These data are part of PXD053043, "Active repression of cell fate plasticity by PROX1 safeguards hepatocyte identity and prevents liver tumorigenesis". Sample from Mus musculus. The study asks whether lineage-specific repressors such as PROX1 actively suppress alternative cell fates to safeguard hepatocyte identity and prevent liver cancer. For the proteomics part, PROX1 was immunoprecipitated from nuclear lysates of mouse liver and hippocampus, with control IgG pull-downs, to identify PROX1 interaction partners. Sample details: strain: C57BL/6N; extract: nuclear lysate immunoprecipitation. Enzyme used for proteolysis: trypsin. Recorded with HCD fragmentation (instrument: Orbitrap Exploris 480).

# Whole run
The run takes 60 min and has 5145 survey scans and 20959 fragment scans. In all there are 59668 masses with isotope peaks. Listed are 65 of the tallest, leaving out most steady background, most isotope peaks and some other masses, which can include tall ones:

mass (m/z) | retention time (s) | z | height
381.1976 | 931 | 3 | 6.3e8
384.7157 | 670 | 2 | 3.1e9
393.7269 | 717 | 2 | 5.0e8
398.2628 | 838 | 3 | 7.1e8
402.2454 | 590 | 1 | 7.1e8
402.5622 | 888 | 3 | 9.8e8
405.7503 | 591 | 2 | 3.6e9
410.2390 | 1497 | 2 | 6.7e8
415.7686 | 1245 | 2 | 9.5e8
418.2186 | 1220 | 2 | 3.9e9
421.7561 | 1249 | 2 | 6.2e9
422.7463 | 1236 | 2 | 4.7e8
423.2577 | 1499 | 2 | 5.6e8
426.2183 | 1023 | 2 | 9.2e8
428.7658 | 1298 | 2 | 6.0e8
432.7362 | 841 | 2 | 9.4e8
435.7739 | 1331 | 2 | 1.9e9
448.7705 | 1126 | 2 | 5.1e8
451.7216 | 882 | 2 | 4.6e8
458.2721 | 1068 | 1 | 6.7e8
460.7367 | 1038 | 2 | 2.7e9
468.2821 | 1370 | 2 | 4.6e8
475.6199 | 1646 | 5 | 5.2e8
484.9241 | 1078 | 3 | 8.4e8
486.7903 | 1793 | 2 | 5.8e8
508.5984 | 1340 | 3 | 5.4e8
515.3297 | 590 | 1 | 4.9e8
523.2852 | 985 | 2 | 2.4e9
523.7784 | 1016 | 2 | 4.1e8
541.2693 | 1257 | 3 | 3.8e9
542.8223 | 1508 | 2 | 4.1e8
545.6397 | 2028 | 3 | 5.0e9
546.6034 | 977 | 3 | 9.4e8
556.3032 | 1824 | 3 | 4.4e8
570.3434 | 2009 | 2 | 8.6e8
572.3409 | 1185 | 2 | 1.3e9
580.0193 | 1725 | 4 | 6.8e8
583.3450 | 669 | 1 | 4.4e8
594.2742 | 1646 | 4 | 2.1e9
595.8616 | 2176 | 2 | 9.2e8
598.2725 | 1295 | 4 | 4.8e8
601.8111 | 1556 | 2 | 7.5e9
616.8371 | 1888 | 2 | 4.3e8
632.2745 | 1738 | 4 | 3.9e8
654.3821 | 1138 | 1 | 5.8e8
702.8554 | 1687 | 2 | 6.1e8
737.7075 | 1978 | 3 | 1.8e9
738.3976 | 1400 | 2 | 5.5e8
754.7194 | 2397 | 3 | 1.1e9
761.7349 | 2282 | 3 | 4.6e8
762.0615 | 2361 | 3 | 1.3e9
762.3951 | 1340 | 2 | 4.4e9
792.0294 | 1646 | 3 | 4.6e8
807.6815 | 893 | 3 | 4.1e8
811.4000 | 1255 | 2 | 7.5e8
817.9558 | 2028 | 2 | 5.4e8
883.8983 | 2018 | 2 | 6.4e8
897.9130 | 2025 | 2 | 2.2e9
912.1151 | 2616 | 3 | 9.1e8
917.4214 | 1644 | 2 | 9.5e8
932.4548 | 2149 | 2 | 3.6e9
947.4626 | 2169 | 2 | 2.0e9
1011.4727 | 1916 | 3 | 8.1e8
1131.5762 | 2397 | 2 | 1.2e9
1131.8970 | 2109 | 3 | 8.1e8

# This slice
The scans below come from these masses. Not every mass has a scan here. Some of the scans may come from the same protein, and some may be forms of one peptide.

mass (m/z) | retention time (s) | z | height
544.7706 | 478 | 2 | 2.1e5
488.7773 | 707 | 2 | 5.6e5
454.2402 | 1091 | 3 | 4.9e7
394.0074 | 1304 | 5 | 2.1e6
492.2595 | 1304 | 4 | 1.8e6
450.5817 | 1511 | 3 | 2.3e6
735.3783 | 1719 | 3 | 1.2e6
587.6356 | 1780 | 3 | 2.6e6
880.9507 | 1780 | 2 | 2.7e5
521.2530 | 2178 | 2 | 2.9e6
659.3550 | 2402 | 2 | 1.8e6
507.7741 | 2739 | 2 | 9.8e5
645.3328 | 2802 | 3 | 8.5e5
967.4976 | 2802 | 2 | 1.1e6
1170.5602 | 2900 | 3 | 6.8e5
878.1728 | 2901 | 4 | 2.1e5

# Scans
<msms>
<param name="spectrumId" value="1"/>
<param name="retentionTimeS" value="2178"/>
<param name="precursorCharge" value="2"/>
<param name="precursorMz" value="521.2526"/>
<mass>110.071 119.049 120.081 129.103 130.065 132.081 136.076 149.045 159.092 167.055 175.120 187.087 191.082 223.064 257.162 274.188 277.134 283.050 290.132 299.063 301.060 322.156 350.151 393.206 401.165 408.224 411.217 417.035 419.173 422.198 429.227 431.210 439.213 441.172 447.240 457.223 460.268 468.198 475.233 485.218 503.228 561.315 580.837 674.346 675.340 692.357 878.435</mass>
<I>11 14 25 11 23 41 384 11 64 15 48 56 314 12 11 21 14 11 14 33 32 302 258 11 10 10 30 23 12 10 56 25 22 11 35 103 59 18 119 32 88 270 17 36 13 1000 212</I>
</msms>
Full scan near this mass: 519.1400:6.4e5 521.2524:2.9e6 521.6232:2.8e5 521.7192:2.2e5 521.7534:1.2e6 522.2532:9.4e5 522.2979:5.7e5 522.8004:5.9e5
ID: YWMTWVR
Estimated probability: 99%
Other candidates: none in contention
Source protein: a variant or close relative of Igh protein (Igh, Q4V9Z4)
Matched peaks:
ion	m/z
y1	175.120
y2	274.188
y3	460.268
y4	561.315
y5	692.357
y6	878.435
b2	350.151
y2-NH3	257.162
y5-H2O	674.346
y6-NH3++	431.210
a2	322.156
internal WMT-H2O	401.165
internal WMT	419.173
immonium Y	136.076
immonium W	159.092

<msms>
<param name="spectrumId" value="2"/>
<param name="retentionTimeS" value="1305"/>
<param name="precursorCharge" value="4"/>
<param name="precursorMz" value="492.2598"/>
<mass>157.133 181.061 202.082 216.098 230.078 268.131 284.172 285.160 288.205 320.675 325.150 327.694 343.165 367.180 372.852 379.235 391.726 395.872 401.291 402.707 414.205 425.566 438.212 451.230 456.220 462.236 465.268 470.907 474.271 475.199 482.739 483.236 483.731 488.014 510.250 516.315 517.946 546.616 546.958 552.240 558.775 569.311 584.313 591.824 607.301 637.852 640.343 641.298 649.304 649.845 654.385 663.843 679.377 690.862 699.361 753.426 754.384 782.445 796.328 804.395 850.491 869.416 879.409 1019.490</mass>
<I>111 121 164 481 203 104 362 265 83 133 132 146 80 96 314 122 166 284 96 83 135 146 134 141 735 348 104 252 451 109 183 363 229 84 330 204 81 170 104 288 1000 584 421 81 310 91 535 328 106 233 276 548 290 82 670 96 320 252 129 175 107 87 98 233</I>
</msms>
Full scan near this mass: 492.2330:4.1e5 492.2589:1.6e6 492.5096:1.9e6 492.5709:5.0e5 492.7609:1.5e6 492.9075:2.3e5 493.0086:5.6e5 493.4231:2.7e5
ID: SQLSHLSHEPPLAIGDHK
Estimated probability: 99%
Other candidates: none in contention
Source protein: Bile salt export pump (Abcb11, Q9QY30)
Matched peaks:
ion	m/z
y2	284.172
y4	456.220
y6	640.343
y6++	320.675
y7	753.426
y9++	474.271
y15+++	546.616
y16+++	584.313
b2	216.098
b9	1019.490
b9++	510.250
b10++	558.775
b10+++	372.852
b11++	607.301
b12++	663.843
b13++	699.361
y4-H2O	438.212
y9-H2O++	465.268
internal PPLA	379.235

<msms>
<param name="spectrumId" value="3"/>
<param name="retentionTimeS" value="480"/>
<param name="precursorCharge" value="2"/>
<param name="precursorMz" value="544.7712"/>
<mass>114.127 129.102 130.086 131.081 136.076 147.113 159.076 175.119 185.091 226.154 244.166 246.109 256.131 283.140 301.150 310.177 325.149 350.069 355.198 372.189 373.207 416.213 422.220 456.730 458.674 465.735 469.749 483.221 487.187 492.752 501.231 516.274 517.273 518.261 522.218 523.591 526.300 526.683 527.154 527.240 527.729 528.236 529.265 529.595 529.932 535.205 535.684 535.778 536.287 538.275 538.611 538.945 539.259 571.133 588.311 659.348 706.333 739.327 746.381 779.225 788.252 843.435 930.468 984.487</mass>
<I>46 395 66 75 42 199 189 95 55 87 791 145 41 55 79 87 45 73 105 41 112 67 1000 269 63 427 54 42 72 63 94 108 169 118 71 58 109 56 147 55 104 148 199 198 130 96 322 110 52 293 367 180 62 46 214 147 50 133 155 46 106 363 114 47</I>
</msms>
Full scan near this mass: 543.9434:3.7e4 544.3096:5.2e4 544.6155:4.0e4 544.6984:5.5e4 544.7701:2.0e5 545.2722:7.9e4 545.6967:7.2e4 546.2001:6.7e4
ID: SASPSAAGGQQK
Estimated probability: 99%
Other candidates: none in contention
Source protein: Zinc finger protein 800 (Znf800, Q0VEE6)
Matched peaks:
ion	m/z
y1	147.113
y5	517.273
y6	588.311
y7	659.348
y8	746.381
y9	843.435
y9++	422.220
y10	930.468
y10++	465.735
b2	159.076
b3	246.109
b6	501.231
y1-H2O	129.102
y1-NH3	130.086
y10-H2O++	456.730
b4-H2O	325.149
b6-H2O	483.221
a2	131.081
internal ASP	256.131

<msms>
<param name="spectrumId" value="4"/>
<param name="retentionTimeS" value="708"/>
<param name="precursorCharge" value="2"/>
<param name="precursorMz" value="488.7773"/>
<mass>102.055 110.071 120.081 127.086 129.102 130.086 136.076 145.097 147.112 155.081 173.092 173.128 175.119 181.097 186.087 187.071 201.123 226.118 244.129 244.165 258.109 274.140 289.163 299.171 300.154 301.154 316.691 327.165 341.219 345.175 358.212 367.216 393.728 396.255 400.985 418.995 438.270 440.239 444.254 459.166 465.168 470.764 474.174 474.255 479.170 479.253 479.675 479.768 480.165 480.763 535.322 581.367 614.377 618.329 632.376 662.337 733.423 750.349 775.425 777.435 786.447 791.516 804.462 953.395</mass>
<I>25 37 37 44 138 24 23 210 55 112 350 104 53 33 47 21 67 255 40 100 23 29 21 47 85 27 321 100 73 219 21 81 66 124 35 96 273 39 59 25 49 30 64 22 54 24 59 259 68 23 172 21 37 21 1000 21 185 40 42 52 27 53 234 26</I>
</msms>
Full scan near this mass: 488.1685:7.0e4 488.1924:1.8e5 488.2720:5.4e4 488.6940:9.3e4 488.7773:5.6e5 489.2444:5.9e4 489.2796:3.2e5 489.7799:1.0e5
ID: ATATPPPPPK
Estimated probability: 99%
Other candidates: none in contention
Source protein: UAP56-interacting factor (Fyttd1, Q91Z49)
Matched peaks:
ion	m/z
y1	147.112
y2	244.165
y3	341.219
y4	438.270
y5	535.322
y6	632.376
y6++	316.691
y7	733.423
y7++	367.216
y8	804.462
b2	173.092
b3	244.129
b4	345.175
y1-H2O	129.102
y1-NH3	130.086
y7-H2O++	358.212
y8-H2O	786.447
y8-H2O++	393.728
y9-H2O++	444.254
b2-H2O	155.081
b3-H2O	226.118
b4-H2O	327.165
b7-H2O	618.329
a2	145.097
parent-H2O++	479.768
internal TAT	274.140

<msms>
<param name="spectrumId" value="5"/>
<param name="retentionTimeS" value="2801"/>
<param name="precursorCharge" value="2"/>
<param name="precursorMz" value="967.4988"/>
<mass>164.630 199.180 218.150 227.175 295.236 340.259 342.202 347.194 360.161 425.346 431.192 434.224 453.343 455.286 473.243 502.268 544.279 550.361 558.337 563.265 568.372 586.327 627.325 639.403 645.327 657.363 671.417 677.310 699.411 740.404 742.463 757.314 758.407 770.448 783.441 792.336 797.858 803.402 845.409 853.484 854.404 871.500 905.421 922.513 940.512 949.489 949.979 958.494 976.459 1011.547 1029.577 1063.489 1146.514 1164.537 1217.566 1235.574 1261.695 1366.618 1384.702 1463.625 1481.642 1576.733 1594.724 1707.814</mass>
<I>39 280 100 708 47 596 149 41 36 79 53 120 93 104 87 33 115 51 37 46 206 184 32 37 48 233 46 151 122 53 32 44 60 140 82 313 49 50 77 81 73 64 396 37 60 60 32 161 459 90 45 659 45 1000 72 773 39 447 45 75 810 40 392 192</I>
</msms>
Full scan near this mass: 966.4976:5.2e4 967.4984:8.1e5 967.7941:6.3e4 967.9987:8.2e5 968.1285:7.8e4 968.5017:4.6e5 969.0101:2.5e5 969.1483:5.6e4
ID: ILLLDMATSALDNESEAK
Estimated probability: 99%
Other candidates: none in contention
Source protein: Bile salt export pump (Abcb11, Q9QY30)
Matched peaks:
ion	m/z
y2	218.150
y3	347.194
y4	434.224
y5	563.265
y6	677.310
y7	792.336
y8	905.421
y9	976.459
y10	1063.489
y11	1164.537
y12	1235.574
y13	1366.618
y14	1481.642
y15	1594.724
y16	1707.814
y16++	854.404
b2	227.175
b3	340.259
b4	453.343
b5	568.372
b6	699.411
b7	770.448
b8	871.500
y12-H2O	1217.566
y14-H2O	1463.625
y16-H2O++	845.409
b5-H2O	550.361
b8-H2O	853.484
b9-H2O	940.512
b10-H2O	1011.547
a2	199.180
a4	425.346
a6	671.417
parent-H2O++	958.494
internal LLD	342.202
internal LDM	360.161
internal LDMA	431.192
internal LLLD	455.286
internal LLDM	473.243

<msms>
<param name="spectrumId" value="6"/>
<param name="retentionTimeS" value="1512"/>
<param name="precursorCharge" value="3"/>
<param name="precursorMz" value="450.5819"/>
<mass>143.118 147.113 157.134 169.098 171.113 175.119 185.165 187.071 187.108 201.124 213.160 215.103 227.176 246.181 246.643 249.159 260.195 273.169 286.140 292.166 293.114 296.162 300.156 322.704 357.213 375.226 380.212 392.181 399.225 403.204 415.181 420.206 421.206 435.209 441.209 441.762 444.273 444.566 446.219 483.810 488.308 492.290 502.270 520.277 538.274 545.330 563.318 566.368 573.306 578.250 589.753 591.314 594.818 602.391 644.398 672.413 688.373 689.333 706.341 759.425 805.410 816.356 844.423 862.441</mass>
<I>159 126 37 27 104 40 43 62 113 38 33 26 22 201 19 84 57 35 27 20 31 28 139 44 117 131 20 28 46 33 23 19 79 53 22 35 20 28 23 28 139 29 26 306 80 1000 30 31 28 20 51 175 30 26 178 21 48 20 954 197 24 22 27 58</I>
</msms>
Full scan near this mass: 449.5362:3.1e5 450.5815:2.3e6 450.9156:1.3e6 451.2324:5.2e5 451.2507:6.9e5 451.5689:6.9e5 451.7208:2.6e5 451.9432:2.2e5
ID: KYEVADVGIEVK
Estimated probability: 99%
Other candidates: none in contention
Source protein: Zinc finger protein 800 (Znf800, Q0VEE6)
Matched peaks:
ion	m/z
y1	147.113
y2	246.181
y3	375.226
y4	488.308
y5	545.330
y5++	273.169
y6	644.398
y6++	322.704
y7	759.425
b2	292.166
b3	421.206
b4	520.277
b5	591.314
b5++	296.162
b6	706.341
b7	805.410
b7++	403.204
y3-H2O	357.213
b4-H2O	502.270
b5-H2O	573.306
b8-H2O	844.423
a5	563.318
internal VA-CO	143.118
internal VA	171.113
internal AD	187.071
internal DV-CO	187.108
internal DV	215.103
internal VAD	286.140
internal YE	293.114
internal EVA	300.156
internal YEV	392.181
internal VGIE	399.225
internal EVAD	415.181

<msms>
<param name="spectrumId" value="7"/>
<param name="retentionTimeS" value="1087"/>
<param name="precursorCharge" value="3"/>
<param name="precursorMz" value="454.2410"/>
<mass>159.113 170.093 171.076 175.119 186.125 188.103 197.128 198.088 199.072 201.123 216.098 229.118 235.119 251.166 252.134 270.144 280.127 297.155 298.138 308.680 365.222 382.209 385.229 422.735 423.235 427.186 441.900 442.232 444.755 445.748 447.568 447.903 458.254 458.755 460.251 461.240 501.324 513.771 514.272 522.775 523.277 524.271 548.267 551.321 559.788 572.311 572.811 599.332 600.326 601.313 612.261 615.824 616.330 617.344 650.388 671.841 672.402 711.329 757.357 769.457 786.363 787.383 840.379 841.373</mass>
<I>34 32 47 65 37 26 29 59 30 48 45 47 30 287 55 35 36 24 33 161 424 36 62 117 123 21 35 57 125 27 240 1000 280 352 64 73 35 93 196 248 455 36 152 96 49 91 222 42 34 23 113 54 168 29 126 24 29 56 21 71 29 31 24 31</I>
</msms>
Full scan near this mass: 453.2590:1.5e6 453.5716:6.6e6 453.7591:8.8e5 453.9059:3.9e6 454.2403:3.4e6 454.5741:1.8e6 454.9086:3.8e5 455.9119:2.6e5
ID: KPPIDVYSGAGEK
Estimated probability: 90%
Other candidates: none in contention
Source protein: Bile salt export pump (Abcb11, Q9QY30)
Matched peaks:
ion	m/z
y5	461.240
y6	548.267
y7	711.329
b5	551.321
b6	650.388
b8-NH3++	442.232

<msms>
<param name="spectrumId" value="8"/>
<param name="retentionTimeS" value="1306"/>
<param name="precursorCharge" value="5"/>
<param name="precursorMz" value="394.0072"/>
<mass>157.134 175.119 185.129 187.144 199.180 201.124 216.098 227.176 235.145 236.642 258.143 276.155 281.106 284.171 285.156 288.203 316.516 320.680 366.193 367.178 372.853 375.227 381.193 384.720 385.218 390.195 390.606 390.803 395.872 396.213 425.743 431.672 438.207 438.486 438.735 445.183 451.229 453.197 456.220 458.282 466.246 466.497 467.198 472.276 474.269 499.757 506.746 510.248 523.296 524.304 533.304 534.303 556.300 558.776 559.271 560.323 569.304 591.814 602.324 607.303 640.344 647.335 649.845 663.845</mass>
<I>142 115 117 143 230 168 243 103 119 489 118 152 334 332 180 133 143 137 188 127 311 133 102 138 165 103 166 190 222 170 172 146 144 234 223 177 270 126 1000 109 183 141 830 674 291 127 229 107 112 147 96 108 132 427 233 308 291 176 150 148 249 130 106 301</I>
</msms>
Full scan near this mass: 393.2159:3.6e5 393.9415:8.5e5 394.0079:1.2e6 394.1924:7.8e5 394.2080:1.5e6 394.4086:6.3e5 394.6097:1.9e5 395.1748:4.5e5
The same neutral mass as scan 2, in a different charge state and at about the same time. Recurring here: scan 2's b10++, b10+++, b11++, b12++, y2, y4, y6 and y9++.
ID: SQLSHLSHEPPLAIGDHK
Estimated probability: 90%
Other candidates: none in contention
Source protein: Bile salt export pump (Abcb11, Q9QY30)
Matched peaks:
ion	m/z
y2	284.171
y4	456.220
y5	569.304
y5++	285.156
y6	640.344
y8++	425.743
y9++	474.269
y9+++	316.516
b2	216.098
b9++	510.248
b10++	558.776
b10+++	372.853
b11++	607.303
b12++	663.845
y4-H2O	438.207
parent-NH3^5	390.606
parent-NH3^5 isotope	390.803

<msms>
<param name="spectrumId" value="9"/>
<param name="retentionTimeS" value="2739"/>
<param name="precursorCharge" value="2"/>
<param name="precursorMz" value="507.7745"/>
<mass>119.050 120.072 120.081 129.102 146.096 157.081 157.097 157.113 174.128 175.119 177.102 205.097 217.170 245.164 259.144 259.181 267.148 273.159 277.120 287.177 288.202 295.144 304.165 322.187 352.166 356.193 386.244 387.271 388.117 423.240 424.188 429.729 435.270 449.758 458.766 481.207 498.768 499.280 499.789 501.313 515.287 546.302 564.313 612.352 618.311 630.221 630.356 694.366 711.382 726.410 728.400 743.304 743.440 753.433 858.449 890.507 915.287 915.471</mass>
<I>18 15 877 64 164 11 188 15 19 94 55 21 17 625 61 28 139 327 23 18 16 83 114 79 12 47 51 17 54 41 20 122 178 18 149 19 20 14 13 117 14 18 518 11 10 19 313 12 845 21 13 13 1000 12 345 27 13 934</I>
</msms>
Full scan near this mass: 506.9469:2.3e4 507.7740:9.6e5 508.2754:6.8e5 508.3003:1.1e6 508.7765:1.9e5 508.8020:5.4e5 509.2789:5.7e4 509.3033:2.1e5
ID: VGFFELFR
Estimated probability: 99%
Other candidates: none in contention
Source protein: Bile salt export pump (Abcb11, Q9QY30)
Matched peaks:
ion	m/z
y1	175.119
y2	322.187
y3	435.270
y4	564.313
y5	711.382
y5++	356.193
y6	858.449
y6++	429.729
y7	915.471
b2	157.097
b3	304.165
y4-H2O	546.302
a2	129.102
parent-H2O++	498.768
internal GF-CO	177.102
internal GF	205.097
internal FF-CO	267.148
internal FE	277.120
internal FF	295.144
internal GFF	352.166
internal FFE	424.188
internal GFFE	481.207
immonium F	120.081

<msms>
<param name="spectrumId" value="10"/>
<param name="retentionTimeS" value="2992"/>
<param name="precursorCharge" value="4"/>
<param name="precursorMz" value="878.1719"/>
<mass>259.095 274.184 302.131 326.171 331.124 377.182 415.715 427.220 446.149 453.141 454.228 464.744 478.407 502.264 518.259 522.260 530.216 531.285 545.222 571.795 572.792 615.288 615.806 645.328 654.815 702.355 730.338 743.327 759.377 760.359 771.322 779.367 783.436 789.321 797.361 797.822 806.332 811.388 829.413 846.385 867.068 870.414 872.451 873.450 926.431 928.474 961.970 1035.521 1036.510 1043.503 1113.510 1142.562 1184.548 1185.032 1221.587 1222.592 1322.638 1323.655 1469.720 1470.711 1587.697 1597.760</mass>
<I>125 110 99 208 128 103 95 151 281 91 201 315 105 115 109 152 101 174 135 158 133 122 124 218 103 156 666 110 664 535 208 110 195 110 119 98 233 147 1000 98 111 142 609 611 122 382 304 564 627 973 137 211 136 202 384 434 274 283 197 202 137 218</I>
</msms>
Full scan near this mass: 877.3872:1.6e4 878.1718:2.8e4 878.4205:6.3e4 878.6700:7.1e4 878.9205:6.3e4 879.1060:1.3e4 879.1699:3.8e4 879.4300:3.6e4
ID: TPEVTCVVVDVSQDDPEVQFTWYINNEQVR
Estimated probability: 98%
Other candidates: none in contention
Matched peaks:
ion	m/z
y2	274.184
y4	531.285
y5	645.328
y6	759.377
y7	872.451
y8	1035.521
y8++	518.259
y9	1221.587
y10	1322.638
y11	1469.720
y12	1597.760
y15++	961.970
y19++	1184.548
b4	427.220
b7	730.338
b8	829.413
b9	928.474
b10	1043.503
b11	1142.562
b15	1587.697
b8-H2O	811.388
internal DVS	302.131
internal PEV	326.171
internal SQD	331.124
internal QFT	377.182
internal SQDD	446.149
internal PEVQ	454.228
y7 isotope	873.450
y9 isotope	1222.592
y11 isotope	1470.711

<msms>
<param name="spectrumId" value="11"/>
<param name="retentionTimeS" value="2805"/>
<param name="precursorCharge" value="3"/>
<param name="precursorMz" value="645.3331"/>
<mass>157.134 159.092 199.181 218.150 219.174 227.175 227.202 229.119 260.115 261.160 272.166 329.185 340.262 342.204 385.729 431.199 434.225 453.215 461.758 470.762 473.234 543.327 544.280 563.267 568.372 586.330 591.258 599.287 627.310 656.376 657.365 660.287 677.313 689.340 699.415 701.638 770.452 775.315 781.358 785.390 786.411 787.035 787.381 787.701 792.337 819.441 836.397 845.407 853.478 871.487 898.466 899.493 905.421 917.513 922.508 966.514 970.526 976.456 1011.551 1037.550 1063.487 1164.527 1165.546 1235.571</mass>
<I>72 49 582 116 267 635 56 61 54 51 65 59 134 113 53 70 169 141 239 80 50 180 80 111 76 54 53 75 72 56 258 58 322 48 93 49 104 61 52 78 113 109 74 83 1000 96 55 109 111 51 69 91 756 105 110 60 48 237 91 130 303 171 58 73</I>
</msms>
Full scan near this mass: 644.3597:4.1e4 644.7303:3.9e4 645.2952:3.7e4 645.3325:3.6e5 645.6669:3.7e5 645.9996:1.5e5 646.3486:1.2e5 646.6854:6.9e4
The same neutral mass as scan 5, at another charge and at about the same time. Shared peaks include that scan's y5, y6, y7, y8, y9, y10, y11 and y12.
ID: ILLLDMATSALDNESEAK
Estimated probability: 99%
Other candidates: none in contention
Source protein: Bile salt export pump (Abcb11, Q9QY30)
Matched peaks:
ion	m/z
y2	218.150
y4	434.225
y5	563.267
y6	677.313
y7	792.337
y8	905.421
y8++	453.215
y9	976.456
y10	1063.487
y11	1164.527
y12	1235.571
b2	227.175
b3	340.262
b5	568.372
b6	699.415
b7	770.452
b8	871.487
y3-H2O	329.185
y6-NH3	660.287
y7-NH3	775.315
y16-H2O++	845.407
b8-H2O	853.478
b10-H2O	1011.551
a2	199.181
internal LD	229.119
internal LLD	342.204
internal LDMA	431.199

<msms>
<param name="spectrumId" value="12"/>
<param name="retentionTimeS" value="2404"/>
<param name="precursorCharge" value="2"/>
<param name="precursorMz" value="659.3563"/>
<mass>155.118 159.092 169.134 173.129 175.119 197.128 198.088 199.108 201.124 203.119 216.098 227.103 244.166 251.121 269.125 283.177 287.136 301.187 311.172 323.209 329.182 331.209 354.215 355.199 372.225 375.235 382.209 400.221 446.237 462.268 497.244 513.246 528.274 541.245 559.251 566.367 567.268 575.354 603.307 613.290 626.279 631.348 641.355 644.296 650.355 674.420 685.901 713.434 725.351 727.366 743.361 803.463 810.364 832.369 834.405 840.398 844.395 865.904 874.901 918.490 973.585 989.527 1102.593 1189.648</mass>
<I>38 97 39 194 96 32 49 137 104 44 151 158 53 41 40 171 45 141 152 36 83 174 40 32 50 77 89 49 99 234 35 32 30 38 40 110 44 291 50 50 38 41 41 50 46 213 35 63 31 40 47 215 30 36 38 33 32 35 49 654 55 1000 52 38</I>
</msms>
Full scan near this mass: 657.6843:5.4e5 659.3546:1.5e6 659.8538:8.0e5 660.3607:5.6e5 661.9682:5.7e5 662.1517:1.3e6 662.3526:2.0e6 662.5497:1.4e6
ID: AGSIADEVLSSIR
Estimated probability: 99%
Other candidates: none in contention
Source protein: Bile salt export pump (Abcb11, Q9QY30)
Matched peaks:
ion	m/z
y1	175.119
y3	375.235
y4	462.268
y5	575.354
y6	674.420
y7	803.463
y8	918.490
y9	989.527
y11	1189.648
b3	216.098
b4	329.182
b5	400.221
b7	644.296
b8	743.361
b3-H2O	198.088
b4-H2O	311.172
b5-H2O	382.209
b7-H2O	626.279
b8-H2O	725.351
a4	301.187
a5	372.225
parent-H2O++	650.355
internal SI-CO	173.129
internal SI	201.124

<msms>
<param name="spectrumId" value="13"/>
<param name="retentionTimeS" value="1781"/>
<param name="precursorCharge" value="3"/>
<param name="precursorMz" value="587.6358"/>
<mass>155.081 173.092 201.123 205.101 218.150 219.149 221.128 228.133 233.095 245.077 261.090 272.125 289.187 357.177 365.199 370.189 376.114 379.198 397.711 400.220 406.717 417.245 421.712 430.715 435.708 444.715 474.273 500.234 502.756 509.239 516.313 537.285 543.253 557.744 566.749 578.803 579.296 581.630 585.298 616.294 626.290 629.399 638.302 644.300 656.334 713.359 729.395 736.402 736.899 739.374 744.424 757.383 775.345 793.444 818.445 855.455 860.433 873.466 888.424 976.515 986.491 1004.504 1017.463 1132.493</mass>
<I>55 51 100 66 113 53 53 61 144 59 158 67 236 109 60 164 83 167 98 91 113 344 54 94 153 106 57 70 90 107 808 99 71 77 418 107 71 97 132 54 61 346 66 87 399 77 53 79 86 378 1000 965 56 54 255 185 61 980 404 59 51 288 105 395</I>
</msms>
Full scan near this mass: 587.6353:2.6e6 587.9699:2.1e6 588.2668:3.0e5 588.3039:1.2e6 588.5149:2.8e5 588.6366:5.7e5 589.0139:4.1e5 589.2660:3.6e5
ID: LGREEATMEDIVQAAK
Estimated probability: 99%
Other candidates: none in contention
Source protein: Bile salt export pump (Abcb11, Q9QY30)
Matched peaks:
ion	m/z
y2	218.150
y3	289.187
y4	417.245
y5	516.313
y6	629.399
y7	744.424
y8	873.466
y9	1004.504
y9++	502.756
b5	585.298
b6	656.334
b7	757.383
b7++	379.198
b8	888.424
b8++	444.715
b9	1017.463
b9++	509.239
b10	1132.493
b10++	566.749
y2-NH3	201.123
y4-NH3	400.220
y8-H2O	855.455
y9-H2O	986.491
b7-H2O	739.374
b7-H2O++	370.189
b8-H2O++	435.708
b9-H2O++	500.234
b10-H2O++	557.744
a8	860.433
parent-H2O+++	581.630
internal AT-H2O	155.081
internal AT	173.092
internal TM-CO	205.101
internal VQ	228.133
internal TM	233.095
internal ED	245.077
internal ME	261.090
internal MED	376.114

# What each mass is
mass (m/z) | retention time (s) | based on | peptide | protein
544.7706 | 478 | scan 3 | SASPSAAGGQQK | Znf800
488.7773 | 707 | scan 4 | ATATPPPPPK | Fyttd1
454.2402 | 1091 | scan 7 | KPPIDVYSGAGEK | Abcb11
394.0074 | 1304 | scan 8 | SQLSHLSHEPPLAIGDHK | Abcb11
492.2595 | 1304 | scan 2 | SQLSHLSHEPPLAIGDHK | Abcb11
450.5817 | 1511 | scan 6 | KYEVADVGIEVK | Znf800
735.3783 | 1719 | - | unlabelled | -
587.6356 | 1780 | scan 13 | LGREEATMEDIVQAAK | Abcb11
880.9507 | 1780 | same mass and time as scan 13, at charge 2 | LGREEATMEDIVQAAK | Abcb11
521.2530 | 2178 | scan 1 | YWMTWVR | a variant or close relative of Igh
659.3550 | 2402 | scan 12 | AGSIADEVLSSIR | Abcb11
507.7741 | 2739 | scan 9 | VGFFELFR | Abcb11
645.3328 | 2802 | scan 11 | ILLLDMATSALDNESEAK | Abcb11
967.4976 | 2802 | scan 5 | ILLLDMATSALDNESEAK | Abcb11
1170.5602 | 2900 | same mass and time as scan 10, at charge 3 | TPEVTCVVVDVSQDDPEVQFTWYINNEQVR | -
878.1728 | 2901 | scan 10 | TPEVTCVVVDVSQDDPEVQFTWYINNEQVR | -

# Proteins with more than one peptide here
- Scans 2, 5, 7, 8, 9, 11, 12 and 13: 6 peptides of Bile salt export pump (Abcb11, Q9QY30). These scans cover residues 45-52, 277-289, 518-533, 579-596, 703-720 and 1058-1070 of its 1321 residues.
- Scans 3 and 6: 2 peptides of Zinc finger protein 800 (Znf800, Q0VEE6). These scans cover residues 458-469 and 597-608 of its 662 residues.